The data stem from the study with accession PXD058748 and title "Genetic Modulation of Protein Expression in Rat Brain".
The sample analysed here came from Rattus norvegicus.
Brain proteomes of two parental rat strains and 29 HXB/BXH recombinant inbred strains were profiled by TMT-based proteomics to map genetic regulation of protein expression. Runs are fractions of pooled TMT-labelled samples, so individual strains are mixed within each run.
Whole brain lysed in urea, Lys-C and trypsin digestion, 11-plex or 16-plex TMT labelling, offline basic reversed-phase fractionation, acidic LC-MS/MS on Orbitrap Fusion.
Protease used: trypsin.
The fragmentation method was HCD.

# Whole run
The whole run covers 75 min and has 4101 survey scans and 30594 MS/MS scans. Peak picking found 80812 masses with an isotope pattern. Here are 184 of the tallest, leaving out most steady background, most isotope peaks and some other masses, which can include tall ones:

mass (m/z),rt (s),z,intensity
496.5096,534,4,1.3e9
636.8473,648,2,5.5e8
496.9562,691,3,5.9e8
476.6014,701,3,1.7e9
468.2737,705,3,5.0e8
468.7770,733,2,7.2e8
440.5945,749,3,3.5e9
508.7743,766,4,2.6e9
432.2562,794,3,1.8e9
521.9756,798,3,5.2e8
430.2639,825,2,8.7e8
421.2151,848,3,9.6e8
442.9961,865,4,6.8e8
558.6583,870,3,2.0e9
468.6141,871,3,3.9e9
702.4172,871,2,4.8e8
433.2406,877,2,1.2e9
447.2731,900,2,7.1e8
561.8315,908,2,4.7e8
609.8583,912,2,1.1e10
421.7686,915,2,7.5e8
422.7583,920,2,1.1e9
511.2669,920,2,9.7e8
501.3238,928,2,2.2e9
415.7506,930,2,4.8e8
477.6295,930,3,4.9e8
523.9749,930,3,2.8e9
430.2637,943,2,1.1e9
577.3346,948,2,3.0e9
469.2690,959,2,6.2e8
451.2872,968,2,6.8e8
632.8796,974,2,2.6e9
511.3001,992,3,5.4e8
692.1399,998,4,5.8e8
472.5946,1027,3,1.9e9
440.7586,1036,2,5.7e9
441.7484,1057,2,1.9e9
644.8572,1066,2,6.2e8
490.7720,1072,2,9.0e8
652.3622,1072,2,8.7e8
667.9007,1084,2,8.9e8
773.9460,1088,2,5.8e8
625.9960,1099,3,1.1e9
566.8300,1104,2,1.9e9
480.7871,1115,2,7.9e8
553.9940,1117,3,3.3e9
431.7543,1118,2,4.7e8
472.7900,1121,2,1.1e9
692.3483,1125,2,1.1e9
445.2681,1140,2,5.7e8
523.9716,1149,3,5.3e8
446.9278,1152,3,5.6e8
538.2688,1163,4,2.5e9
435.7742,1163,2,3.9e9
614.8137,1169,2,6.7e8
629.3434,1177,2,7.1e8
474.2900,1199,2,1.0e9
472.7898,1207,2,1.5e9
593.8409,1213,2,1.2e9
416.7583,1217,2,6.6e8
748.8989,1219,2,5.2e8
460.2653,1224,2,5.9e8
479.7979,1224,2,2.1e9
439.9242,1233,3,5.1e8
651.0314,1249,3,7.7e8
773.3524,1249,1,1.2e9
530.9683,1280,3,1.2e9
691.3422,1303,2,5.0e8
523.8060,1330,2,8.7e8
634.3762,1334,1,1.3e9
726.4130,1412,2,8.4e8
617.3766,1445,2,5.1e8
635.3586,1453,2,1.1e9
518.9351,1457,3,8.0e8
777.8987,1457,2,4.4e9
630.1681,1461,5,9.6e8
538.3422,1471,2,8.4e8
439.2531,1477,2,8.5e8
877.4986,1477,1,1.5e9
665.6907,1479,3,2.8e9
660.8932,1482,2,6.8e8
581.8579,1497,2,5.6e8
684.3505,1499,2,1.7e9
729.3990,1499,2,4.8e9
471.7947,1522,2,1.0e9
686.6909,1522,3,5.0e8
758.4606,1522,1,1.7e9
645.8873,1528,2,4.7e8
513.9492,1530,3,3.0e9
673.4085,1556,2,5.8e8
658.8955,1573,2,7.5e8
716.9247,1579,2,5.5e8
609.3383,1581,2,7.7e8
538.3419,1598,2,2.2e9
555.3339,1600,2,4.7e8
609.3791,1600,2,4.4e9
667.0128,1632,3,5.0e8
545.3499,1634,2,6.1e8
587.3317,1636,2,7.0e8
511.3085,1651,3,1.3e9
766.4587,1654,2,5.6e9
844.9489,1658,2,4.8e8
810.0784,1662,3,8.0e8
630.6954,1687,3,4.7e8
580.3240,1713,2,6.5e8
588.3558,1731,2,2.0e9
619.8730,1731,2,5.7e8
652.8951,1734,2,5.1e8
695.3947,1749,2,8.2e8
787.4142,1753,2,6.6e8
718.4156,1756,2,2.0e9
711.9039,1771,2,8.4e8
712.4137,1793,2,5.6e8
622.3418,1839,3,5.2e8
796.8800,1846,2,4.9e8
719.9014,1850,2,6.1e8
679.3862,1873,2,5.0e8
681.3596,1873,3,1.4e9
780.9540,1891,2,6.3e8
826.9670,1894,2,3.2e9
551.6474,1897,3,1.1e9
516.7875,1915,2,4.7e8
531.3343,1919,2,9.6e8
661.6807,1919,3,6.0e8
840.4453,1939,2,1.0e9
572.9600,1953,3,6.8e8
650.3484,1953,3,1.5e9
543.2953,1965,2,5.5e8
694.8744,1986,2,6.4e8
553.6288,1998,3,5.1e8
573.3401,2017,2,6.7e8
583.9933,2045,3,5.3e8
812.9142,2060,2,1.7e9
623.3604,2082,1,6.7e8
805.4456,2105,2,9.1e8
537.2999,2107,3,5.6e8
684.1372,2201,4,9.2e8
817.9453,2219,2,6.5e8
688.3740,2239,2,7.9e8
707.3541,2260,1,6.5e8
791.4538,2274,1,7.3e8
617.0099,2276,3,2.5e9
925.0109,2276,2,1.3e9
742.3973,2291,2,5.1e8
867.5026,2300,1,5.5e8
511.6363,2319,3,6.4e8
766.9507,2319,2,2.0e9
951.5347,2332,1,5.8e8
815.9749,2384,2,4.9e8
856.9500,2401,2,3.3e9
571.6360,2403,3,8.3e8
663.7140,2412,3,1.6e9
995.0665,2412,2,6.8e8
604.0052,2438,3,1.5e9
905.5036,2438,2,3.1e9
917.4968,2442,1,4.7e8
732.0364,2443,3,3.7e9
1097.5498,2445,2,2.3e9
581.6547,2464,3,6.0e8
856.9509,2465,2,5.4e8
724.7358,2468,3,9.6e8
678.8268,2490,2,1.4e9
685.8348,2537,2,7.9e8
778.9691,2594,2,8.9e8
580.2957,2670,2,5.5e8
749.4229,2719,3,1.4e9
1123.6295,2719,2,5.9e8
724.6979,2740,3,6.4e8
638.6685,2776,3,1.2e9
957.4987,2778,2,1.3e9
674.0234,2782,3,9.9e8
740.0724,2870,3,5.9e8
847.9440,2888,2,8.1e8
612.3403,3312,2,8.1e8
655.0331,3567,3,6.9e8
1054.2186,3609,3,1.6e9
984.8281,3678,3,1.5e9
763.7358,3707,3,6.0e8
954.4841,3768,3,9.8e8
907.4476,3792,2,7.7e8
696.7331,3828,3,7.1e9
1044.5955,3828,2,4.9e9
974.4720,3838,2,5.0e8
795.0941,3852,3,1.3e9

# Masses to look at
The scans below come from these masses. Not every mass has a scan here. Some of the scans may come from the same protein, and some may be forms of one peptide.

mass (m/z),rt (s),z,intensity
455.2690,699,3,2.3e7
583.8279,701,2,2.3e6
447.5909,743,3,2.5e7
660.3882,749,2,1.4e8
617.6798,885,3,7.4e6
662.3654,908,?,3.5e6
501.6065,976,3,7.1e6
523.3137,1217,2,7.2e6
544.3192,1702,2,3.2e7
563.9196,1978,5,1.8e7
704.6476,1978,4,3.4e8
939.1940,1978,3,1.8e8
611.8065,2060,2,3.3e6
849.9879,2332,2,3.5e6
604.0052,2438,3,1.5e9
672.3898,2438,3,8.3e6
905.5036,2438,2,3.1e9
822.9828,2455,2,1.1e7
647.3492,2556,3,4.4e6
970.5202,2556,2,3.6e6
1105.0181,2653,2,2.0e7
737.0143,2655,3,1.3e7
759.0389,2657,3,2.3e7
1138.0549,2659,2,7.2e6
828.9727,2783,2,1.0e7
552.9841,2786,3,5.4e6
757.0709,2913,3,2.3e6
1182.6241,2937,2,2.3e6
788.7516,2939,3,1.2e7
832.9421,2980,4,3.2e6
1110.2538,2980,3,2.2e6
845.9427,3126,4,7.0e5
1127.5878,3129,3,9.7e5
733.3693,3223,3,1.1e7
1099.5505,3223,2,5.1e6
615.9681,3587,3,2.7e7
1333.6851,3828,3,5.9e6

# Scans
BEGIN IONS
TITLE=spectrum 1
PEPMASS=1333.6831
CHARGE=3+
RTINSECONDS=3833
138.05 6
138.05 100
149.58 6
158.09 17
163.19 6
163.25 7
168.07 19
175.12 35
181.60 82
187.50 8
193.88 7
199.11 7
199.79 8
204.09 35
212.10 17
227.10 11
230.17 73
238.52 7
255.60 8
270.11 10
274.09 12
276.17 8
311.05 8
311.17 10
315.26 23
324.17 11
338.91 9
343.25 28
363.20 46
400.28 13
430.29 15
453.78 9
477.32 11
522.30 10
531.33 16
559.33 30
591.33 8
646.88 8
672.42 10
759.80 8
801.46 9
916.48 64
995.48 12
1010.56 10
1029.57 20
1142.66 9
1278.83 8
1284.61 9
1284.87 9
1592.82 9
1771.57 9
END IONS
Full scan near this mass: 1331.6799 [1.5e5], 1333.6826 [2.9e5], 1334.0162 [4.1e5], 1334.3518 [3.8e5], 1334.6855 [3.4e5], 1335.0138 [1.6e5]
What each peak is:
175.12  y1
276.17  y2
363.20  y3
995.48  y8
343.25  b1
430.29  b2
559.33  b3
672.42  b4
801.46  b5
916.48  b6
1029.57  b7
1142.66  b8
158.09  y1-NH3
315.26  a1
531.33  a3
311.17  int(VPN)
230.17  intact tag
Shortlist: {"[TMT6plex]-LSELEDLLPSRPEVPNVIGETEEVELQEFDSTR": "fairly confident, 90%"}

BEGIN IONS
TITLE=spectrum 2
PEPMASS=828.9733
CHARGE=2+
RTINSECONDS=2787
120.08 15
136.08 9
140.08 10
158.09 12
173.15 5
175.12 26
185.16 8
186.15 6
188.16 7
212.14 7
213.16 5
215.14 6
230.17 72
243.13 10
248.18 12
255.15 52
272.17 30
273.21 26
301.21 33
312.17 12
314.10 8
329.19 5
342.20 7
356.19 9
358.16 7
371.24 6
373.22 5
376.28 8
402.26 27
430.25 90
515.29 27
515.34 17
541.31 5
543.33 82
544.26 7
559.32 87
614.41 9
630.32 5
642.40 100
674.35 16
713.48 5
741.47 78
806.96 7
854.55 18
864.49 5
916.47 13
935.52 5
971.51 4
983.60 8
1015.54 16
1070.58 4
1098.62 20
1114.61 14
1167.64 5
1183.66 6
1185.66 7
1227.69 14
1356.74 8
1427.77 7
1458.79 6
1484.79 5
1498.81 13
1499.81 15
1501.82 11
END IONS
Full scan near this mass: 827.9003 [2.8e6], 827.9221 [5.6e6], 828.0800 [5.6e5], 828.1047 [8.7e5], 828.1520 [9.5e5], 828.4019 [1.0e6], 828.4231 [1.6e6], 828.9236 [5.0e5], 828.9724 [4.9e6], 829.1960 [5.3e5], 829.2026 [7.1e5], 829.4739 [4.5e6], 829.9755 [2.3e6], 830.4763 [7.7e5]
What each peak is:
175.12  y1
272.17  y2
373.22  y3
559.32  y5
674.35  y6
916.47  y8
1015.54  y9
1114.61  y10
1227.69  y11
1356.74  y12
301.21  b1
430.25  b2
543.33  b3
642.40  b4
741.47  b5
854.55  b6
983.60  b7
1098.62  b8
1185.66  b9
158.09  y1-NH3
255.15  y2-NH3
356.19  y3-NH3
541.31  y5-H2O
1167.64  b9-H2O
273.21  a1
402.26  a2
515.34  a3
614.41  a4
713.48  a5
185.16  int(LV-CO)
213.16  int(LV)
215.14  int(EL-CO)
243.13  int(EL)
342.20  int(ELV)
358.16  int(IED)
230.17  intact tag
Shortlist: {"[TMT6plex]-AELVVIEDSVTPR": "confident, 99%"}

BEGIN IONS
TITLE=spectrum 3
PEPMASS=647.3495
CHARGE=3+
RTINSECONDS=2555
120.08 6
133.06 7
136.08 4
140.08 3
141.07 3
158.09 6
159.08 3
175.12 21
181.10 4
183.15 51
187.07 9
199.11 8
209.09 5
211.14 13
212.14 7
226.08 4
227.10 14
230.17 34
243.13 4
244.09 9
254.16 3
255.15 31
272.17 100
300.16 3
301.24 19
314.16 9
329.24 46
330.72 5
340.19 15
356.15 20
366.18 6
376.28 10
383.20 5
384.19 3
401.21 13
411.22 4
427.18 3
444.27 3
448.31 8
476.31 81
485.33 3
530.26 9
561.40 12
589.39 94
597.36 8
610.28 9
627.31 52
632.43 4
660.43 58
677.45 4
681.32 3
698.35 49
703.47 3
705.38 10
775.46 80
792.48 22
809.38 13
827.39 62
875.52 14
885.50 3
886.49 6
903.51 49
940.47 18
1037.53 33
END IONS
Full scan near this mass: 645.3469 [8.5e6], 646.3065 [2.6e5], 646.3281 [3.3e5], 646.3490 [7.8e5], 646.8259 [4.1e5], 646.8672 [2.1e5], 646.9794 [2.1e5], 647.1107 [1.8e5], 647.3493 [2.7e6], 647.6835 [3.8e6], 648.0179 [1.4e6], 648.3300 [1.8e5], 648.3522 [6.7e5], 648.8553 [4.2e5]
What each peak is:
175.12  y1
272.17  y2
401.21  y3
530.26  y4
627.31  y5
314.16  y5++
698.35  y6
827.39  y7
940.47  y8
1037.53  y9
329.24  b1
476.31  b2
589.39  b3
660.43  b4
775.46  b5
903.51  b6
158.09  y1-NH3
254.16  y2-H2O
255.15  y2-NH3
383.20  y3-H2O
384.19  y3-NH3
610.28  y5-NH3
681.32  y6-NH3
809.38  y7-H2O
885.50  b6-H2O
886.49  b6-NH3
301.24  a1
448.31  a2
561.40  a3
632.43  a4
875.52  a6
159.08  int(AD-CO)
183.15  int(PI-CO)
187.07  int(AD)
199.11  int(PE-CO)
209.09  int(PE-H2O)
211.14  int(PI)
227.10  int(PE)
243.13  int(IE)
244.09  int(DQ)
300.16  int(LAD)
340.19  int(PIE)
356.15  int(PEE)
411.22  int(PIEA)
427.18  int(EAPE)
120.08  imm. F
230.17  intact tag
Shortlist: {"[TMT6plex]-VFLADQPIEAPEEPR": "confident, 99%"}

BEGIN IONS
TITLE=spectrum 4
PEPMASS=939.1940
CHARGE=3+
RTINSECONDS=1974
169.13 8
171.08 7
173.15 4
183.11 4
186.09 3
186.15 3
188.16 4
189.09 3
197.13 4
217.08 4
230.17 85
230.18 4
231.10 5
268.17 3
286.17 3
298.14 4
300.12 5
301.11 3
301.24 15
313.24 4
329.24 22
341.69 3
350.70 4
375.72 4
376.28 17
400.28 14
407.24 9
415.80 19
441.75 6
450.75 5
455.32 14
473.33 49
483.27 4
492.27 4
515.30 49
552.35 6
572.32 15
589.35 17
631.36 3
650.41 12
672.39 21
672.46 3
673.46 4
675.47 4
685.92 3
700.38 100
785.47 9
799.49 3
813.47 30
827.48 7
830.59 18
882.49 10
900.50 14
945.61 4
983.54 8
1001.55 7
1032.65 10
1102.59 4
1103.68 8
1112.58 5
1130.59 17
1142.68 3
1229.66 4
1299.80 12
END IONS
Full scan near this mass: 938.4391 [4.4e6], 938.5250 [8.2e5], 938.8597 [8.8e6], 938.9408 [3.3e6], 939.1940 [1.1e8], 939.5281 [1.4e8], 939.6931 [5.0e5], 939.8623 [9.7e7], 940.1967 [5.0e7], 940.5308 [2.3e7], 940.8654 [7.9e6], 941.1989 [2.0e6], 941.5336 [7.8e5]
What each peak is:
376.28  y1
473.33  y2
830.59  y3
415.80  y3++
945.61  y4
1032.65  y5
1103.68  y6
552.35  y6++
1299.80  y8
650.41  y8++
685.92  y9++
329.24  b1
400.28  b2
515.30  b3
572.32  b4
700.38  b5
813.47  b6
900.50  b7
1001.55  b8
1130.59  b9
1229.66  b10
455.32  y2-H2O
882.49  b7-H2O
983.54  b8-H2O
1112.58  b9-H2O
301.24  a1
672.39  a5
785.47  a6
1102.59  a9
169.13  int(PV-CO)
171.08  int(ST-H2O)
186.09  int(GQ)
189.09  int(ST)
197.13  int(PV)
217.08  int(SE)
231.10  int(TE)
268.17  int(APV)
298.14  int(EAP)
301.11  int(DGQ)
631.36  int(ASDK[TMT6plex])
827.48  int(PVASDK[TMT6plex])
230.17  intact tag
Shortlist: {"[TMT6plex]-VADGQISTEVSEAPVASDK[TMT6plex]PK[TMT6plex]": "confident, 99%"}

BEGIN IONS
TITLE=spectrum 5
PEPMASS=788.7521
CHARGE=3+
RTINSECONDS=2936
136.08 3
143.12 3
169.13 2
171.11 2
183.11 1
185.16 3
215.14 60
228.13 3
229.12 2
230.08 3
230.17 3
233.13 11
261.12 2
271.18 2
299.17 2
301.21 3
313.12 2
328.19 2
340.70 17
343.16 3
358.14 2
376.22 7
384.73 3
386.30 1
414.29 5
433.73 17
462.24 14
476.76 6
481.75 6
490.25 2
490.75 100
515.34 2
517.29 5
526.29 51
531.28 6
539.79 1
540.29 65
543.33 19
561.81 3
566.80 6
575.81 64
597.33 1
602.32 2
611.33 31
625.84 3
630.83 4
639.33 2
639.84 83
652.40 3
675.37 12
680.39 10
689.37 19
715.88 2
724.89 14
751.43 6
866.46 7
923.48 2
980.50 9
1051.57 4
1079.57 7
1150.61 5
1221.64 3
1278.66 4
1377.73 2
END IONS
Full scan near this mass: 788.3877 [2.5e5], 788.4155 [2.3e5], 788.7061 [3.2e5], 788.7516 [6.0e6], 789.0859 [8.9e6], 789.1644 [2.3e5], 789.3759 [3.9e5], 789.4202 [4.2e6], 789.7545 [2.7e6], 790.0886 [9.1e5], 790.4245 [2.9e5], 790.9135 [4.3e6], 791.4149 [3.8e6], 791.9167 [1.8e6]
What each peak is:
215.14  y2
301.21  b1
414.29  b2
543.33  b3
680.39  b4
340.70  b4++
751.43  b5
376.22  b5++
866.46  b6
433.73  b6++
923.48  b7
462.24  b7++
980.50  b8
490.75  b8++
1079.57  b9
540.29  b9++
1150.61  b10
575.81  b10++
1221.64  b11
611.33  b11++
1278.66  b12
639.84  b12++
1377.73  b13
689.37  b13++
724.89  b14++
481.75  b8-H2O++
531.28  b9-H2O++
566.80  b10-H2O++
602.32  b11-H2O++
630.83  b12-H2O++
715.88  b14-H2O++
386.30  a2
515.34  a3
652.40  a4
1051.57  a9
143.12  int(VA-CO)
171.11  int(VA)
228.13  int(GVA)
229.12  int(LD)
230.08  int(DN)
233.13  int(PY-CO)
261.12  int(PY)
299.17  int(GVAA)
328.19  int(VLD)
343.16  int(LDN)
136.08  imm. Y
230.17  intact tag
Shortlist: {"[TMT6plex]-AIEHADGGVAAGVAVLDNPYPV": "confident, 99%"}

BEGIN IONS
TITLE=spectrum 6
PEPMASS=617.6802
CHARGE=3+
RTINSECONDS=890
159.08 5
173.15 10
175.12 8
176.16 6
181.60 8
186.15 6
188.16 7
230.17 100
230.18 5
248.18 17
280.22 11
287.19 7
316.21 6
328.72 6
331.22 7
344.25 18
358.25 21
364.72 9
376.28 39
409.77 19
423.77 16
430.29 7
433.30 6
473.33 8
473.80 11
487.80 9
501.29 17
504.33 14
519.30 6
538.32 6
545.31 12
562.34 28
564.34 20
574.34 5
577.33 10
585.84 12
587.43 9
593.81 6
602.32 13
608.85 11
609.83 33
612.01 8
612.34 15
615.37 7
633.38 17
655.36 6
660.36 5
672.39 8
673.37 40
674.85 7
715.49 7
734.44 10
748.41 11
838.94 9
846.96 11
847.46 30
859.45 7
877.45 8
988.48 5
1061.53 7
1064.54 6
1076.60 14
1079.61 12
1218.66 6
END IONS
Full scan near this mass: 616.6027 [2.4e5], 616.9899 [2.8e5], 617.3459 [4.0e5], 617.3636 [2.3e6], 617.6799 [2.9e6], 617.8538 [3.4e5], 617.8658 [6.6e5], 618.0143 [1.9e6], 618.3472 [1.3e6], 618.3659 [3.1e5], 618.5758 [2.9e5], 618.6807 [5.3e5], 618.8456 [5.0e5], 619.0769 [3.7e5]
What each peak is:
376.28  y1
504.33  y2
633.38  y3
748.41  y4
877.45  y5
587.43  b1
715.49  b2
358.25  b2++
423.77  b3++
487.80  b4++
1218.66  b6
609.83  b6++
615.37  y3-H2O
988.48  y6-NH3
612.01  precursor-NH3+++
230.17  intact tag
612.34  precursor-NH3+++ isotope
Shortlist: {"[TMT6plex]-K[TMT6plex]QMQEDEQK[TMT6plex]": "confident, 99%"}

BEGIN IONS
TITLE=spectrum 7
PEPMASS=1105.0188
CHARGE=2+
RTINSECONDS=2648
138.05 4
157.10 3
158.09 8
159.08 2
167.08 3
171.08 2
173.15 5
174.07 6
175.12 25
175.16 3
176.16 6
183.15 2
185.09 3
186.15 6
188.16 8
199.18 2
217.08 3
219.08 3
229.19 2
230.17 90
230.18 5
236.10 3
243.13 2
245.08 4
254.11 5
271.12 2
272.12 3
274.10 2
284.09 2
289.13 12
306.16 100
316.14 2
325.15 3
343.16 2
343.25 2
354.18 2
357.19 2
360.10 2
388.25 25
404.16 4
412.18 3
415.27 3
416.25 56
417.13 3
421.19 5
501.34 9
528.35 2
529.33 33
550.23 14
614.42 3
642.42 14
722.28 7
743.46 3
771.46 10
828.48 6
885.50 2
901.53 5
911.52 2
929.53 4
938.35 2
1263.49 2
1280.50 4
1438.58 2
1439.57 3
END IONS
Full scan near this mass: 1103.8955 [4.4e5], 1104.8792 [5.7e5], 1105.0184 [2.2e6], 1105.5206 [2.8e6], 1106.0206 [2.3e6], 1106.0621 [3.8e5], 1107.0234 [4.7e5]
What each peak is:
175.12  y1
306.16  y2
421.19  y3
550.23  y4
722.28  y6
938.35  y8
1280.50  y12
1438.58  y14
416.25  b1
529.33  b2
642.42  b3
771.46  b4
828.48  b5
929.53  b6
158.09  y1-NH3
289.13  y2-NH3
404.16  y3-NH3
1263.49  y12-NH3
911.52  b6-H2O
388.25  a1
501.34  a2
614.42  a3
743.46  a4
901.53  a6
157.10  int(PS-CO)
159.08  int(GT)
167.08  int(PS-H2O)
185.09  int(PS)
217.08  int(SE)
243.13  int(LE)
245.08  int(DE)
254.11  int(PSS-H2O)
272.12  int(PSS)
274.10  int(SEG)
343.16  int(GTPS)
360.10  int(DED)
417.13  int(GDED)
230.17  intact tag
1439.57  y14 isotope
Shortlist: {"[TMT6plex]-WLLEGTPSSASEGDEDMR": "confident, 99%"}

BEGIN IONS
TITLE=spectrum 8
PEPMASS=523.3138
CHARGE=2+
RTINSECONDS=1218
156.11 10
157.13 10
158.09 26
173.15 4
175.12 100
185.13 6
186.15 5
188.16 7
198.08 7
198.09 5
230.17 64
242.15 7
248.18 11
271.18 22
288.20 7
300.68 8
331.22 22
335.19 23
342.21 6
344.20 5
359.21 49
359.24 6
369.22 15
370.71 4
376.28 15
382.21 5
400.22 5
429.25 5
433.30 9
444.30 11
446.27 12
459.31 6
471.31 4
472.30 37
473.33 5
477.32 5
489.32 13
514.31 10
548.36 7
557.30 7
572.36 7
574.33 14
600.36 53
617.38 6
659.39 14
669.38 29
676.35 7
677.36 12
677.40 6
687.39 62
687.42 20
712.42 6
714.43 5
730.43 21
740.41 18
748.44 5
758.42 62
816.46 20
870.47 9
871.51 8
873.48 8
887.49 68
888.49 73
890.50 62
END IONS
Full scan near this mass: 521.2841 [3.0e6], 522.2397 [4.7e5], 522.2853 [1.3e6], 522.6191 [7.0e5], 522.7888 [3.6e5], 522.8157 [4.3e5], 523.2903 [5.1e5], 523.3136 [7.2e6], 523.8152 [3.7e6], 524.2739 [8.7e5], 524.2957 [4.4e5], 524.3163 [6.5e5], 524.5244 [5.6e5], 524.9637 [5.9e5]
What each peak is:
175.12  y1
288.20  y2
359.24  y3
446.27  y4
574.33  y5
687.42  y6
359.21  b1
472.30  b2
600.36  b3
687.39  b4
758.42  b5
871.51  b6
158.09  y1-NH3
271.18  y2-NH3
342.21  y3-NH3
429.25  y4-NH3
557.30  y5-NH3
669.38  b4-H2O
740.41  b5-H2O
331.22  a1
444.30  a2
572.36  a3
659.39  a4
730.43  a5
514.31  precursor-H2O++
157.13  int(AL-CO)
185.13  int(AL)
242.15  int(IQ)
400.22  int(IQSA)
230.17  intact tag
Shortlist: {"[TMT6plex]-EIQSALR": "confident, 99%"}

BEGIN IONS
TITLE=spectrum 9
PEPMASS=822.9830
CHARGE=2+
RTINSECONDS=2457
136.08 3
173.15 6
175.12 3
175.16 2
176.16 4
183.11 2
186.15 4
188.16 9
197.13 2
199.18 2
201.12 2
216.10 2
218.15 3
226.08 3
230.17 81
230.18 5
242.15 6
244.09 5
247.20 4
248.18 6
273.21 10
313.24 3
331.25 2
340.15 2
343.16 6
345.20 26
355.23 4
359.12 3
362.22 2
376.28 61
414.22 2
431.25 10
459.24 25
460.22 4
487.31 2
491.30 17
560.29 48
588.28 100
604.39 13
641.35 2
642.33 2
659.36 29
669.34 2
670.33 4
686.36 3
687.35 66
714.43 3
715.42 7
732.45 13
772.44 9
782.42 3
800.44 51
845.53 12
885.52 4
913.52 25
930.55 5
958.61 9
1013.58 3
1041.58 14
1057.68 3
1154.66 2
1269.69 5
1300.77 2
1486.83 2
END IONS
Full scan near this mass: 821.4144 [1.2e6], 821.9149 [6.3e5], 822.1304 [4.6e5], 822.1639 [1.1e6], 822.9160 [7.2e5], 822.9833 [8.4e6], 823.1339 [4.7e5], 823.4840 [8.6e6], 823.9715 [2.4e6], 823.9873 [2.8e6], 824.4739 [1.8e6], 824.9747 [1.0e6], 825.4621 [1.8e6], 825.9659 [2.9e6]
What each peak is:
376.28  y1
491.30  y2
604.39  y3
732.45  y4
845.53  y5
958.61  y6
1057.68  y7
1300.77  y9
345.20  b1
459.24  b2
588.28  b3
687.35  b4
800.44  b5
913.52  b6
1041.58  b7
1154.66  b8
1269.69  b9
714.43  y4-H2O
715.42  y4-NH3
669.34  b4-H2O
670.33  b4-NH3
782.42  b5-H2O
431.25  a2
560.29  a3
659.36  a4
772.44  a5
885.52  a6
1013.58  a7
216.10  int(NE-CO)
226.08  int(NE-H2O)
242.15  int(LQ)
244.09  int(NE)
343.16  int(NEV)
355.23  int(LLQ)
230.17  intact tag
Shortlist: {"[TMT6plex]-DNEVLLQIDK[TMT6plex]": "confident, 99%"}

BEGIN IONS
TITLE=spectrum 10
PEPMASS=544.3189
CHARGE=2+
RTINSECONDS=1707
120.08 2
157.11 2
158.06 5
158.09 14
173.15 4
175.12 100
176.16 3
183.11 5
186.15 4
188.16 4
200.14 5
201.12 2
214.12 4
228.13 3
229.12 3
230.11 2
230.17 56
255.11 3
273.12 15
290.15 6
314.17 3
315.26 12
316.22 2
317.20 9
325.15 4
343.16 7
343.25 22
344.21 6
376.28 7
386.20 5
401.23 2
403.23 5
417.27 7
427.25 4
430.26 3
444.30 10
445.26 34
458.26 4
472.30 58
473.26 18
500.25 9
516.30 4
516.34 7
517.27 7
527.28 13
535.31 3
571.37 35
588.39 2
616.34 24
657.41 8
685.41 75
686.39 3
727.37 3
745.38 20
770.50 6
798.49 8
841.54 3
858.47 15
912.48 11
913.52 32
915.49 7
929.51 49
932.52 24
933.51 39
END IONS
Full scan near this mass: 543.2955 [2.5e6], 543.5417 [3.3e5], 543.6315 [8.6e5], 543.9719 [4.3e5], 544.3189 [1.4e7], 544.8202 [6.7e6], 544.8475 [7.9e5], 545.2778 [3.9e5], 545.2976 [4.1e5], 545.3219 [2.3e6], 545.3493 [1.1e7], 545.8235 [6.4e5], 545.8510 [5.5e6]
What each peak is:
175.12  y1
290.15  y2
403.23  y3
517.27  y4
616.34  y5
745.38  y6
343.25  b1
472.30  b2
571.37  b3
685.41  b4
798.49  b5
913.52  b6
157.11  y1-H2O
158.09  y1-NH3
273.12  y2-NH3
386.20  y3-NH3
500.25  y4-NH3
727.37  y6-H2O
315.26  a1
444.30  a2
657.41  a4
770.50  a5
535.31  precursor-H2O++
200.14  int(NI-CO)
201.12  int(EV-CO)
214.12  int(VN)
228.13  int(NI)
229.12  int(EV)
325.15  int(EVN-H2O)
343.16  int(EVN)
230.17  intact tag
Shortlist: {"[TMT6plex]-LEVNIDR": "confident, 99%"}

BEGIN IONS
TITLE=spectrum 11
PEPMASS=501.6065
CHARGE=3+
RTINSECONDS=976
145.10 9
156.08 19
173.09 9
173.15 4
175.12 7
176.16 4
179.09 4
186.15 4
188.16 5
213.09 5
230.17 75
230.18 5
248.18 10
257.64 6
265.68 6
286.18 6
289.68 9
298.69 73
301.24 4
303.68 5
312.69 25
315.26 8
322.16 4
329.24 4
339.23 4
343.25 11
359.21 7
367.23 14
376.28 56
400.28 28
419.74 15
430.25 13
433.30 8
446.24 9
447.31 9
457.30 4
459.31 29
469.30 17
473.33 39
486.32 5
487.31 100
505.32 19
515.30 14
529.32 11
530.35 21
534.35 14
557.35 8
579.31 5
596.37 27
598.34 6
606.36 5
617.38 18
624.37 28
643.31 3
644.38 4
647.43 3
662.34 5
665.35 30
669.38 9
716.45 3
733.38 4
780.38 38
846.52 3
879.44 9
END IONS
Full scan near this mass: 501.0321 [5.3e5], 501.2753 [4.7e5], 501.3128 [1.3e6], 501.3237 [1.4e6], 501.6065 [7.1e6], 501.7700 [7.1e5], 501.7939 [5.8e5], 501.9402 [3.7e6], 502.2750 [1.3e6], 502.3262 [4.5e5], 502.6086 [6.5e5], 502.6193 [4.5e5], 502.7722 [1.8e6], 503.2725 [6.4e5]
What each peak is:
376.28  y1
505.32  y2
665.35  y3
780.38  y4
879.44  y5
343.25  b1
400.28  b2
487.31  b3
624.37  b4
312.69  b4++
419.74  b6++
469.30  b3-H2O
606.36  b4-H2O
303.68  b4-H2O++
315.26  a1
459.31  a3
596.37  a4
230.17  intact tag
Shortlist: {"[TMT6plex]-IGSHVDC[Carbamidomethyl]EK[TMT6plex]": "confident, 99%"}

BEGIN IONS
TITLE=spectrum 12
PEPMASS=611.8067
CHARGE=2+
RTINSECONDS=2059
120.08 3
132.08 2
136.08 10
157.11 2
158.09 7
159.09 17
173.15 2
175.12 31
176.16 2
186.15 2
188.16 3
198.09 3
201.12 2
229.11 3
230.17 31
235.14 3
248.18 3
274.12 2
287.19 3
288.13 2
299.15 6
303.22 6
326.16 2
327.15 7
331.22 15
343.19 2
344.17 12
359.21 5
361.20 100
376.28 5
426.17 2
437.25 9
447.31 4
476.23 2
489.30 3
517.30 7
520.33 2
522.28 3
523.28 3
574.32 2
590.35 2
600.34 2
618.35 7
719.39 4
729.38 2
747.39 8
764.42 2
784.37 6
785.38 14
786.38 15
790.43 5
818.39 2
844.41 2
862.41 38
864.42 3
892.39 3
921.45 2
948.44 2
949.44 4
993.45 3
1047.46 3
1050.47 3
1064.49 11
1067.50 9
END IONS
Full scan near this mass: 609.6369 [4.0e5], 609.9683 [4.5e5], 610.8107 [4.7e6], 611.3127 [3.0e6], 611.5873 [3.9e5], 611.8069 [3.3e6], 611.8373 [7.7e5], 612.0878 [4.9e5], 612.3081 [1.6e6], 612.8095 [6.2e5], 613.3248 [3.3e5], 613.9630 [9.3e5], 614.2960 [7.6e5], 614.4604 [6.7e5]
What each peak is:
175.12  y1
361.20  y2
476.23  y3
892.39  y6
331.22  b1
517.30  b2
618.35  b3
747.39  b4
862.41  b5
157.11  y1-H2O
158.09  y1-NH3
343.19  y2-H2O
344.17  y2-NH3
600.34  b3-H2O
729.38  b4-H2O
844.41  b5-H2O
303.22  a1
489.30  a2
590.35  a3
719.39  a4
288.13  int(WT)
159.09  imm. W
230.17  intact tag
Shortlist: {"[TMT6plex]-TWTEDWR": "confident, 99%"}

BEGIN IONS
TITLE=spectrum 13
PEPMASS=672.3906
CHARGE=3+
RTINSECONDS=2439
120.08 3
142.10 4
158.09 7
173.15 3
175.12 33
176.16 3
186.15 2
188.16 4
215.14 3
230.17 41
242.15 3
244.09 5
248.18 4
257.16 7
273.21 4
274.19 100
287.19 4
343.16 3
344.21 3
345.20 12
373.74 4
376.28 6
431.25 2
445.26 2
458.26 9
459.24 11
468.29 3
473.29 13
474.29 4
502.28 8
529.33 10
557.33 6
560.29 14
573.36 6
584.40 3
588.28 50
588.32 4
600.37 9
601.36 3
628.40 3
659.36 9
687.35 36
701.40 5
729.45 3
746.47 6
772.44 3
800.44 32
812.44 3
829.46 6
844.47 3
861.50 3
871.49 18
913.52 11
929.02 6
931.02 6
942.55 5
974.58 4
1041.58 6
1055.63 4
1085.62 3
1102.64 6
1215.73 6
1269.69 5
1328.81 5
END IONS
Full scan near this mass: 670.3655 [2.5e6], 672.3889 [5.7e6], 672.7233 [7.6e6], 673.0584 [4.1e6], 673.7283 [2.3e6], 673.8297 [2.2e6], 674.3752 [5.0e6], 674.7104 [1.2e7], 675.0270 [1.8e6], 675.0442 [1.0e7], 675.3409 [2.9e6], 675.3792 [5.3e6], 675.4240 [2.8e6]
Relative to scan 9, this peptide measures about 370.20 Da heavier. Recurring here: that scan's b1, b2, b3, b4, b5, b6, b7 and b9. Moved by the same mass: that scan's y1 to 746.47 (y4 here), y2 to 861.50 (y5 here), y3 to 974.58 (y6 here), y4 to 1102.64 (y7 here), y5 to 1215.73 (y8 here).
What each peak is:
175.12  y1
274.19  y2
746.47  y4
373.74  y4++
861.50  y5
974.58  y6
1102.64  y7
1215.73  y8
1328.81  y9
345.20  b1
459.24  b2
588.28  b3
687.35  b4
800.44  b5
913.52  b6
1041.58  b7
1269.69  b9
871.49  b11++
158.09  y1-NH3
257.16  y2-NH3
729.45  y4-NH3
844.47  y5-NH3
1085.62  y7-NH3
560.29  a3
659.36  a4
772.44  a5
242.15  int(LQ)
244.09  int(NE)
343.16  int(NEV)
473.29  int(DK[TMT6plex])
588.32  int(DK[TMT6plex]D)
701.40  int(IDK[TMT6plex]D)
230.17  intact tag
Shortlist: {"[TMT6plex]-DNEVLLQIDK[TMT6plex]DVR": "confident, 99%"}

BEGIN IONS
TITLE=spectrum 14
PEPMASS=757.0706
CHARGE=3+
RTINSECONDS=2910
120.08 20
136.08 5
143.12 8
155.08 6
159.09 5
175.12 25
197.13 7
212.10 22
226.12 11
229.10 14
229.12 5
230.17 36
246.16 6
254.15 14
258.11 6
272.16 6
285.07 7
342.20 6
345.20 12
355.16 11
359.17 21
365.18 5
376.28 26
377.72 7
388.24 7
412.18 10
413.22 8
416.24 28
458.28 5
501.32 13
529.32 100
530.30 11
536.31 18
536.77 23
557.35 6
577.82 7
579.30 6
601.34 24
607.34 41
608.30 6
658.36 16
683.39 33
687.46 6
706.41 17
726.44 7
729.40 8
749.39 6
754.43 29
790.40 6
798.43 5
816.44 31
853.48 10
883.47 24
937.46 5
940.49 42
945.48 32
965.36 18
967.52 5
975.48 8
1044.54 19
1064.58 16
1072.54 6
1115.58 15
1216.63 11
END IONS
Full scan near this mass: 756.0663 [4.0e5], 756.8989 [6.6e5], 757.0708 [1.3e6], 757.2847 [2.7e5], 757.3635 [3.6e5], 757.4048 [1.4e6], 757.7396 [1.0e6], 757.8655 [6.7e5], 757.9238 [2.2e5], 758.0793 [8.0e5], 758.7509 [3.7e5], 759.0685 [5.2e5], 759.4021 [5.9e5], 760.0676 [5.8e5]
What each peak is:
175.12  y1
246.16  y2
530.30  y5
601.34  y6
729.40  y7
816.44  y8
945.48  y9
1044.54  y10
1115.58  y11
1216.63  y12
345.20  b1
416.24  b2
529.32  b3
683.39  b5
754.43  b6
883.47  b7
940.49  b8
749.39  y15-H2O++
388.24  a2
501.32  a3
726.44  a6
155.08  int(PG)
226.12  int(PGA)
229.12  int(VE)
254.15  int(GLT-H2O)
258.11  int(GAE)
272.16  int(GLT)
355.16  int(PGAE)
412.18  int(PGAEG)
230.17  intact tag
Shortlist: {"[TMT6plex]-DALPGAEGLTAVESQAGNLAR": "confident, 99%"}

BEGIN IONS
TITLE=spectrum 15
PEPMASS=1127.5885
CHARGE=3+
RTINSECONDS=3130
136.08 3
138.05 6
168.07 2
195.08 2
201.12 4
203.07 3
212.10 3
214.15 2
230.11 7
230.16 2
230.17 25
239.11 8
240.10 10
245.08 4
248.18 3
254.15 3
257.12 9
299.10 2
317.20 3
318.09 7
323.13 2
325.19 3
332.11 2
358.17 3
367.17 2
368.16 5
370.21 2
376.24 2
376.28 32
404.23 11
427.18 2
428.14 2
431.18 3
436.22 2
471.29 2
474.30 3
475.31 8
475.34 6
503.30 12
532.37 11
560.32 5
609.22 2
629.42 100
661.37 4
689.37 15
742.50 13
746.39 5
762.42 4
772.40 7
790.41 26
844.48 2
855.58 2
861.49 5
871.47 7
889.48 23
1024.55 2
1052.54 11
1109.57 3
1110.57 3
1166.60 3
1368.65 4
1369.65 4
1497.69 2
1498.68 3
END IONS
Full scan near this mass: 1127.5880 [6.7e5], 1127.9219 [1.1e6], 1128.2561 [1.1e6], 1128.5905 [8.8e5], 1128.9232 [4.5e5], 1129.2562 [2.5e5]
What each peak is:
376.28  y1
475.34  y2
532.37  y3
629.42  y4
742.50  y5
855.58  y6
317.20  b1
404.23  b2
503.30  b3
560.32  b4
689.37  b5
790.41  b6
889.48  b7
1052.54  b8
1109.57  b9
1166.60  b10
1368.65  b12
1497.69  b13
772.40  b6-H2O
871.47  b7-H2O
376.24  a2
475.31  a3
661.37  a5
762.42  a6
861.49  a7
1024.55  a8
201.12  int(TV)
203.07  int(SD)
212.10  int(TQ-H2O)
230.11  int(TQ)
245.08  int(DE)
254.15  int(PGV)
257.12  int(QQ)
318.09  int(SDD)
332.11  int(SDE)
358.17  int(TQQ)
370.21  int(QQL)
431.18  int(LSDD)
136.08  imm. Y
230.17  intact tag
1110.57  b9 isotope
1369.65  b12 isotope
1498.68  b13 isotope
Shortlist: {"[TMT6plex]-SSVGETVYGGSDELSDDITQQQLLPGVK[TMT6plex]": "confident, 99%"}

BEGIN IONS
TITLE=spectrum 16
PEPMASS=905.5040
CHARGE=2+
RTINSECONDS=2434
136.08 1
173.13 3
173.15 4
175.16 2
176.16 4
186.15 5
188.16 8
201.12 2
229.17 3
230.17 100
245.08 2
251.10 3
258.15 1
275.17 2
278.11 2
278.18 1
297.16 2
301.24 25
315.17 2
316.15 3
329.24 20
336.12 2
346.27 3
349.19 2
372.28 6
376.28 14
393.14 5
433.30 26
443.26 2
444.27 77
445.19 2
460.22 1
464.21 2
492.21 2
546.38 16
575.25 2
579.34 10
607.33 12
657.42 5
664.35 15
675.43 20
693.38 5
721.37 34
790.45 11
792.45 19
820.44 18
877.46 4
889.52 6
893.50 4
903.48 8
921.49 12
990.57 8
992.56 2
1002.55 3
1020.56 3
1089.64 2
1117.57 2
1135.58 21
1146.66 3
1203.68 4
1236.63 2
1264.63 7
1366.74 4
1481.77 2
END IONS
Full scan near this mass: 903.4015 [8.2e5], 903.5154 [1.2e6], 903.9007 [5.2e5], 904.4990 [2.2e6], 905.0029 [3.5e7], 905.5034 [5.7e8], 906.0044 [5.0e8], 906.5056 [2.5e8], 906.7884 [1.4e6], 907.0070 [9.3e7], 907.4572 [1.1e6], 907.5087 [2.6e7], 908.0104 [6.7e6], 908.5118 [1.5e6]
What each peak is:
376.28  y1
433.30  y2
546.38  y3
675.43  y4
790.45  y5
889.52  y6
990.57  y7
1089.64  y8
1146.66  y9
1203.68  y10
1366.74  y11
1481.77  y12
329.24  b1
444.27  b2
607.33  b3
664.35  b4
721.37  b5
820.44  b6
921.49  b7
1020.56  b8
1135.58  b9
1264.63  b10
657.42  y4-H2O
903.48  b7-H2O
1002.55  b8-H2O
1117.57  b9-H2O
301.24  a1
579.34  a3
693.38  a5
792.45  a6
893.50  a7
992.56  a8
1236.63  a10
173.13  int(VT-CO)
201.12  int(VT)
245.08  int(DE)
258.15  int(GVT)
278.11  int(YGG)
315.17  int(GGVT)
316.15  int(TVD)
336.12  int(DYG)
393.14  int(DYGG)
445.19  int(TVDE)
136.08  imm. Y
230.17  intact tag
Shortlist: {"[TMT6plex]-VDYGGVTVDELGK[TMT6plex]": "confident, 99%"}

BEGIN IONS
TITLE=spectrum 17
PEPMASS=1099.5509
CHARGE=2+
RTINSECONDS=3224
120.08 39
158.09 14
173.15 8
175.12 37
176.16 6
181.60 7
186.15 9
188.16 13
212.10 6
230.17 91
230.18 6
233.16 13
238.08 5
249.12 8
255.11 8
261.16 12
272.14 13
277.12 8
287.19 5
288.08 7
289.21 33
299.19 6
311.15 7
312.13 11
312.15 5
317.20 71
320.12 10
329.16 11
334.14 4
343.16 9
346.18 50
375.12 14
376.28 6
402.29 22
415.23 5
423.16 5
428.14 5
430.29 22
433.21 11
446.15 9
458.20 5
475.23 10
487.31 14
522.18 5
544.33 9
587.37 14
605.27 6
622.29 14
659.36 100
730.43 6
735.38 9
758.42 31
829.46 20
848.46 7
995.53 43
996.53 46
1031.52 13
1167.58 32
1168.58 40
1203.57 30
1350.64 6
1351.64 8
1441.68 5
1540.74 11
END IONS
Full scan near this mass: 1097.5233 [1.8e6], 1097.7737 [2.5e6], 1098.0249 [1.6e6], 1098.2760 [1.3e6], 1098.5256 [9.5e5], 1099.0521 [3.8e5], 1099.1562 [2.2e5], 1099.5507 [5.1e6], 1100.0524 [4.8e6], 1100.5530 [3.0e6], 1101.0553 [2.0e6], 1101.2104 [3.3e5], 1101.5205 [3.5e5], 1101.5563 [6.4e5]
What each peak is:
175.12  y1
346.18  y3
475.23  y4
622.29  y5
735.38  y6
848.46  y7
995.53  y8
1167.58  y10
317.20  b1
430.29  b2
487.31  b3
544.33  b4
659.36  b5
758.42  b6
829.46  b7
1031.52  b9
1203.57  b11
1350.64  b12
158.09  y1-NH3
272.14  y2-NH3
329.16  y3-NH3
458.20  y4-NH3
605.27  y5-NH3
1351.64  y12-H2O
289.21  a1
402.29  a2
730.43  a6
233.16  int(FL-CO)
249.12  int(FE-CO)
261.16  int(FL)
277.12  int(FE)
288.08  int(DGD)
320.12  int(GDF)
334.14  int(FEG)
343.16  int(LGGD)
375.12  int(SDGD)
433.21  int(GDFL)
120.08  imm. F
230.17  intact tag
996.53  y8 isotope
1168.58  y10 isotope
Shortlist: {"[TMT6plex]-SLGGDVASDGDFLIFEGNR": "confident, 99%"}

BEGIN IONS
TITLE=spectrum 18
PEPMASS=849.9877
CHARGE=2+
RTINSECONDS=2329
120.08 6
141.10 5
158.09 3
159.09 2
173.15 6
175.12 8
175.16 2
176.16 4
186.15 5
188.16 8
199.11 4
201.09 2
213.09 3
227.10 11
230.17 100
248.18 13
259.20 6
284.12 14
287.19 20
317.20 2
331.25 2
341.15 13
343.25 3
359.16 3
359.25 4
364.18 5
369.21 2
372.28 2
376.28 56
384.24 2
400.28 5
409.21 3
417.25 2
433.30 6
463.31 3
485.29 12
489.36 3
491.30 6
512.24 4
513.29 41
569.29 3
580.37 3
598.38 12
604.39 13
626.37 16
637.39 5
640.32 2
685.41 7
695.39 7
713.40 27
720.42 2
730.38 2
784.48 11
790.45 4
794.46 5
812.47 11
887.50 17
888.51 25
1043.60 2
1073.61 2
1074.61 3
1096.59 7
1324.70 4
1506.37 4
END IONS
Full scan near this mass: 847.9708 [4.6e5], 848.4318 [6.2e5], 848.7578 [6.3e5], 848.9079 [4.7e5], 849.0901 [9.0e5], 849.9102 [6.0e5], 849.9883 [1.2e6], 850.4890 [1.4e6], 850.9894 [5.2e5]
What each peak is:
376.28  y1
491.30  y2
604.39  y3
790.45  y5
887.50  y6
1073.61  y8
287.19  b1
384.24  b2
513.29  b3
626.37  b4
713.40  b5
812.47  b6
359.25  y1-NH3
695.39  b5-H2O
794.46  b6-H2O
259.20  a1
485.29  a3
598.38  a4
685.41  a5
784.48  a6
199.11  int(PE-CO)
227.10  int(PE)
284.12  int(PAD)
512.24  int(PADLD)
230.17  intact tag
Shortlist: {"[TMT6plex]-GPEISVPADLDK[TMT6plex]": "confident, 99%"}

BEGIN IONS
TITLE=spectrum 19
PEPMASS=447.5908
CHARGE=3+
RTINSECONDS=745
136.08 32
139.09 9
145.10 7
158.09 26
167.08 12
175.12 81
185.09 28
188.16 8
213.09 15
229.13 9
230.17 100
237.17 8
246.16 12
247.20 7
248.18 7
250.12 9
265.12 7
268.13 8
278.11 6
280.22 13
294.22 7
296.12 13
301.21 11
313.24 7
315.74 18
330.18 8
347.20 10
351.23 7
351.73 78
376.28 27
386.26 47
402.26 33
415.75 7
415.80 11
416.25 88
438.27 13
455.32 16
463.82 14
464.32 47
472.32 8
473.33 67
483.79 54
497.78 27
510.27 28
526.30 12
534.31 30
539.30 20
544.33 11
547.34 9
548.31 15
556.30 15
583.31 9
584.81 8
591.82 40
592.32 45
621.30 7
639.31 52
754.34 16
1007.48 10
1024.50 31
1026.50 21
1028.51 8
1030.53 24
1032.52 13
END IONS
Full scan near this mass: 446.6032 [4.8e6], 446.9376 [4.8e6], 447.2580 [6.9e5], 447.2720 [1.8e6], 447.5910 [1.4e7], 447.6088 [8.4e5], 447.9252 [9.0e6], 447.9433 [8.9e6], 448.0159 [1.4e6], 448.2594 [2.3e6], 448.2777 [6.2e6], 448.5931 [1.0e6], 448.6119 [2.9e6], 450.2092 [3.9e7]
What each peak is:
175.12  y1
246.16  y2
347.20  y3
510.27  y4
639.31  y5
754.34  y6
294.22  b1++
351.73  b2++
416.25  b3++
497.78  b4++
548.31  b5++
158.09  y1-NH3
229.13  y2-NH3
330.18  y3-NH3
621.30  y5-H2O
539.30  b5-H2O++
136.08  imm. Y
230.17  intact tag
Shortlist: {"[TMT6plex]-K[TMT6plex]DEYTAR": "confident, 99%"}

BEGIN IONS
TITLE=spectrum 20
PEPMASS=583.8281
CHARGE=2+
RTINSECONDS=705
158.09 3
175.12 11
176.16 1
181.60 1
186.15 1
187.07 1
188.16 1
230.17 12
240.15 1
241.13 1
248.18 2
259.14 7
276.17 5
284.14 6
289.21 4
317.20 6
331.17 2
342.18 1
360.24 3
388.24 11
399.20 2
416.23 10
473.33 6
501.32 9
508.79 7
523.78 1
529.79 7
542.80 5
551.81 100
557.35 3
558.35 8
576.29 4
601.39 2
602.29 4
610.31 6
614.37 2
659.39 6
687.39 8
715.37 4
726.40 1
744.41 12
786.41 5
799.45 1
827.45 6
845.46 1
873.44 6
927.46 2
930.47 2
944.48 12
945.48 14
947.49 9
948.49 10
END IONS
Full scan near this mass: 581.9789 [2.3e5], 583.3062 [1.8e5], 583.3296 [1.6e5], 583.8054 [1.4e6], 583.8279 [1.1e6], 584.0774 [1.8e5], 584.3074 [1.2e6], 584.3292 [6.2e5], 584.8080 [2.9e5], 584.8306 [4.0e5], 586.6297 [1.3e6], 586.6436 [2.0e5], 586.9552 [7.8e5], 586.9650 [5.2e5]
What each peak is:
175.12  y1
610.31  y6
557.35  b3
614.37  b4
158.09  y1-NH3
230.17  intact tag
Shortlist: {"[TMT6plex]-VIDGPHSGR": "fairly confident, 85%"}

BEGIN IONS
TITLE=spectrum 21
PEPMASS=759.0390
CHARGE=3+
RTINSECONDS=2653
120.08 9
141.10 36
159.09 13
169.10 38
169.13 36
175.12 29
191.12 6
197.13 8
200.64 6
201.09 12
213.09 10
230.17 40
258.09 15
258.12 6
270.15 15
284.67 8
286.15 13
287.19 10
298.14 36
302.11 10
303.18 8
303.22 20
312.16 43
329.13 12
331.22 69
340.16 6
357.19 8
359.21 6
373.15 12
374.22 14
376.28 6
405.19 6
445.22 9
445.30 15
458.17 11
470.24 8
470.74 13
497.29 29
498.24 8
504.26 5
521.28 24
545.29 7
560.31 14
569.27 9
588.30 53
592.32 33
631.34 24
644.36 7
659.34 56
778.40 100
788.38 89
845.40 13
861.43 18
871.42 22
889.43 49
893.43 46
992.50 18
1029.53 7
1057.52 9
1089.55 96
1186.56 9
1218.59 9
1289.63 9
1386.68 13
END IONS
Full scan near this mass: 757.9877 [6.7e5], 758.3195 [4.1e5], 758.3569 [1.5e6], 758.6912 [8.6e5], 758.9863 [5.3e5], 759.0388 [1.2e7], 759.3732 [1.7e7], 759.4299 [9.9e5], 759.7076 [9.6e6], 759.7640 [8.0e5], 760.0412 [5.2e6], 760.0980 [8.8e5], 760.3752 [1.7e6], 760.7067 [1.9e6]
What each peak is:
175.12  y1
303.18  y2
374.22  y3
521.28  y4
592.32  y5
778.40  y6
893.43  y7
992.50  y8
1089.55  y9
1218.59  y10
1289.63  y11
1386.68  y12
331.22  b1
588.30  b3
659.34  b4
788.38  b5
889.43  b6
1057.52  b8
1186.56  b9
286.15  y2-NH3
357.19  y3-NH3
504.26  y4-NH3
871.42  b6-H2O
303.22  a1
560.31  a3
631.34  a4
861.43  a6
1029.53  a8
141.10  int(PA-CO)
169.10  int(PA)
169.13  int(PV-CO)
197.13  int(PV)
201.09  int(AE)
258.09  int(PC[Carbamidomethyl])
258.12  int(WA)
270.15  int(TPA)
298.14  int(PAE)
302.11  int(DW)
312.16  int(PVD)
329.13  int(PC[Carbamidomethyl]A)
373.15  int(DWA)
405.19  int(WAF)
458.17  int(PC[Carbamidomethyl]AE)
498.24  int(PVDW)
569.27  int(PVDWA)
120.08  imm. F
159.09  imm. W
230.17  intact tag
Shortlist: {"[TMT6plex]-TPC[Carbamidomethyl]AETPAEPVDWAFAQR": "confident, 99%"}

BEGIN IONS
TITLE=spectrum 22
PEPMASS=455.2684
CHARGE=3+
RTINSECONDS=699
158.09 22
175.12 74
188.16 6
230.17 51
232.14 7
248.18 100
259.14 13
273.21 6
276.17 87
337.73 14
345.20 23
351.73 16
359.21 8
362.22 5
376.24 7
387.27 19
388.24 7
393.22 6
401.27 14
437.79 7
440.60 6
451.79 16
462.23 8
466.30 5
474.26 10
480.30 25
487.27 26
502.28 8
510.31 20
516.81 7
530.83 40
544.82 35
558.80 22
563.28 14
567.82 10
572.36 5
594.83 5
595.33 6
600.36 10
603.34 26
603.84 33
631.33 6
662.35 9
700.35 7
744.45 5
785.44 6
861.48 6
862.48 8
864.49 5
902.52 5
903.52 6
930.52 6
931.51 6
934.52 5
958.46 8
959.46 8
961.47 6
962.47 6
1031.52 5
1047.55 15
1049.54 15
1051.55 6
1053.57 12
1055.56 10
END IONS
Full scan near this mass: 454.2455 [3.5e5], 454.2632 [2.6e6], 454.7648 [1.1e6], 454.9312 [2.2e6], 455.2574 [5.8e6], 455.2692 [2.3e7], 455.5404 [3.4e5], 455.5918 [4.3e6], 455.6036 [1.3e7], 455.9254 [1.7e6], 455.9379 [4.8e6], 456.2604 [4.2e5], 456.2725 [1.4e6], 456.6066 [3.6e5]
What each peak is:
175.12  y1
276.17  y2
462.23  y4
563.28  y5
662.35  y6
510.31  y7++
345.20  b1
351.73  b2++
401.27  b3++
451.79  b4++
480.30  b5++
544.82  b6++
158.09  y1-NH3
259.14  y2-NH3
230.17  intact tag
Shortlist: {"[TMT6plex]-DK[TMT6plex]VTGETR": "confident, 99%"}

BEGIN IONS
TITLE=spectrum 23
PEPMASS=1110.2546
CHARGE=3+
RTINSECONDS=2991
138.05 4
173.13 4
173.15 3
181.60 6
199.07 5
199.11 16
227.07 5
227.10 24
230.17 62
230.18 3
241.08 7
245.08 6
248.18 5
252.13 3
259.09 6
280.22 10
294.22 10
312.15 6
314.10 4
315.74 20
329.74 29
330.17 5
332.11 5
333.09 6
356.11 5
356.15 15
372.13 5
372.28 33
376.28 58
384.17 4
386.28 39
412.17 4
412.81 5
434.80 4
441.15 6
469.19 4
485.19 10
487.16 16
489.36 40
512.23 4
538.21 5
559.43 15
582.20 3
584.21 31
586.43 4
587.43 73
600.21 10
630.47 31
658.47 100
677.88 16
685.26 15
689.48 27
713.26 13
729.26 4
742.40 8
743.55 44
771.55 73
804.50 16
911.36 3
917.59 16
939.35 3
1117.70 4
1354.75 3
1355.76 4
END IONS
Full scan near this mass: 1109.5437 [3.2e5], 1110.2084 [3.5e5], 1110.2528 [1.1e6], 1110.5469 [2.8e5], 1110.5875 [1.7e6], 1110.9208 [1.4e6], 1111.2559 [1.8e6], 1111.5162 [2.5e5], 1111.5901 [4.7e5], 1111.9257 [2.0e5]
What each peak is:
376.28  y1
489.36  y2
689.48  y4
804.50  y5
917.59  y6
1117.70  y8
587.43  b1
294.22  b1++
658.47  b2
329.74  b2++
771.55  b3
386.28  b3++
434.80  b4++
1354.75  b9
677.88  b9++
742.40  b10++
559.43  a1
630.47  a2
743.55  a3
199.11  int(EP-CO)
227.07  int(DE-H2O)
227.10  int(EP)
241.08  int(EE-H2O)
245.08  int(DE)
252.13  int(PPG)
259.09  int(EE)
312.15  int(ESI-H2O)
314.10  int(DES-H2O)
330.17  int(ESI)
332.11  int(DES)
333.09  int(C[Carbamidomethyl]GD)
356.15  int(EPE)
372.13  int(PGC[Carbamidomethyl]G)
412.17  int(PPGC[Carbamidomethyl])
469.19  int(PPGC[Carbamidomethyl]G)
485.19  int(EPEE)
487.16  int(PGC[Carbamidomethyl]GD)
584.21  int(PPGC[Carbamidomethyl]GD)
600.21  int(PEEED)
729.26  int(PEEEDE)
230.17  intact tag
1355.76  b9 isotope
Shortlist: {"[TMT6plex]-K[TMT6plex]AIPPGC[Carbamidomethyl]GDEPEEEDESILDTVIK[TMT6plex]": "confident, 99%"}

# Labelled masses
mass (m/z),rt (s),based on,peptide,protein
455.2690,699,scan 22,[TMT6plex]-DK[TMT6plex]VTGETR,Palm
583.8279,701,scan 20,[TMT6plex]-VIDGPHSGR,Supt5h
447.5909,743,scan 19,[TMT6plex]-K[TMT6plex]DEYTAR,Gss
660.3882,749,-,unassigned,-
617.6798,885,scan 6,[TMT6plex]-K[TMT6plex]QMQEDEQK[TMT6plex],Palm
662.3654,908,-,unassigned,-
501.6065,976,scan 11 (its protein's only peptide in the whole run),[TMT6plex]-IGSHVDC[Carbamidomethyl]EK[TMT6plex],Casp9 (rests on one peptide)
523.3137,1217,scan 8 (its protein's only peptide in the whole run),[TMT6plex]-EIQSALR,KIAA1549 homolog (D3Z9D0) (rests on one peptide)
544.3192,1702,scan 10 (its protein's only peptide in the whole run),[TMT6plex]-LEVNIDR,Gng8 (rests on one peptide)
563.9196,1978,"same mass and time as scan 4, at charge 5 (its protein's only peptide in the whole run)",[TMT6plex]-VADGQISTEVSEAPVASDK[TMT6plex]PK[TMT6plex],Slc6a1 (rests on one peptide)
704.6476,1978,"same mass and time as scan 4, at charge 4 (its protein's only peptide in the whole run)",[TMT6plex]-VADGQISTEVSEAPVASDK[TMT6plex]PK[TMT6plex],Slc6a1 (rests on one peptide)
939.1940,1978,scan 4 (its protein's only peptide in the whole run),[TMT6plex]-VADGQISTEVSEAPVASDK[TMT6plex]PK[TMT6plex],Slc6a1 (rests on one peptide)
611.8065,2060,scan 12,[TMT6plex]-TWTEDWR,Utrn
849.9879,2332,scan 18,[TMT6plex]-GPEISVPADLDK[TMT6plex],Utrn
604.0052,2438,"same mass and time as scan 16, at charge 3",[TMT6plex]-VDYGGVTVDELGK[TMT6plex],Pebp1
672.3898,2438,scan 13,[TMT6plex]-DNEVLLQIDK[TMT6plex]DVR,Tbc1d13
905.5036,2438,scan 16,[TMT6plex]-VDYGGVTVDELGK[TMT6plex],Pebp1
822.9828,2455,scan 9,[TMT6plex]-DNEVLLQIDK[TMT6plex],Tbc1d13
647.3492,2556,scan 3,[TMT6plex]-VFLADQPIEAPEEPR,Utrn
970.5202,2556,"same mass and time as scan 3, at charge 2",[TMT6plex]-VFLADQPIEAPEEPR,Utrn
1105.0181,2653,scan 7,[TMT6plex]-WLLEGTPSSASEGDEDMR,Palm
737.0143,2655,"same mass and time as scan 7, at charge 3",[TMT6plex]-WLLEGTPSSASEGDEDMR,Palm
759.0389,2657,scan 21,[TMT6plex]-TPC[Carbamidomethyl]AETPAEPVDWAFAQR,Kif1a
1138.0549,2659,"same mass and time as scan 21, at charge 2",[TMT6plex]-TPC[Carbamidomethyl]AETPAEPVDWAFAQR,Kif1a
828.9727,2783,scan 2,[TMT6plex]-AELVVIEDSVTPR,Palm
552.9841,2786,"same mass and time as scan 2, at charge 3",[TMT6plex]-AELVVIEDSVTPR,Palm
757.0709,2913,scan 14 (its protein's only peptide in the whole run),[TMT6plex]-DALPGAEGLTAVESQAGNLAR,Abca2 (rests on one peptide)
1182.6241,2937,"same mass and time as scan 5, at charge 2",[TMT6plex]-AIEHADGGVAAGVAVLDNPYPV,Gss
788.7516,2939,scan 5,[TMT6plex]-AIEHADGGVAAGVAVLDNPYPV,Gss
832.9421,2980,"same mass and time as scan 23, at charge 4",[TMT6plex]-K[TMT6plex]AIPPGC[Carbamidomethyl]GDEPEEEDESILDTVIK[TMT6plex],Cplx1
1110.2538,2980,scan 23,[TMT6plex]-K[TMT6plex]AIPPGC[Carbamidomethyl]GDEPEEEDESILDTVIK[TMT6plex],Cplx1
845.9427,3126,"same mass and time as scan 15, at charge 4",[TMT6plex]-SSVGETVYGGSDELSDDITQQQLLPGVK[TMT6plex],Supt5h
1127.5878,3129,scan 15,[TMT6plex]-SSVGETVYGGSDELSDDITQQQLLPGVK[TMT6plex],Supt5h
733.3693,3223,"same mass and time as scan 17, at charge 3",[TMT6plex]-SLGGDVASDGDFLIFEGNR,Supt5h
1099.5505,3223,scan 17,[TMT6plex]-SLGGDVASDGDFLIFEGNR,Supt5h
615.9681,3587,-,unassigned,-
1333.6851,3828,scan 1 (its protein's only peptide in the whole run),[TMT6plex]-LSELEDLLPSRPEVPNVIGETEEVELQEFDSTR,Dnaja2 (rests on one peptide)

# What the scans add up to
- Scans 2, 6, 7 and 22: 4 peptides of Paralemmin-1 (Palm, Q920Q0). These scans cover residues 54-80, 178-185 and 325-337 of its 383 residues.
- Scans 3, 12 and 18: 3 peptides of Utrophin (Utrn, G3V7L1). These scans cover residues 1638-1644, 2209-2220 and 2612-2626 of its 3419 residues.
- Scans 5 and 19: 2 peptides of Glutathione synthetase (Gss, P46413). These scans cover residues 96-102 and 453-474 of its 474 residues.
- Scans 9 and 13: 2 peptides of TBC1 domain family, member 13 (Tbc1d13, A0ABK0LAM5). These scans cover residues 177-189 of its 461 residues.
- Scans 15, 17 and 20: 3 peptides of Transcription elongation factor SPT5 (Supt5h, A0A8I5ZR84). These scans cover residues 147-174, 346-364 and 601-609 of its 1163 residues.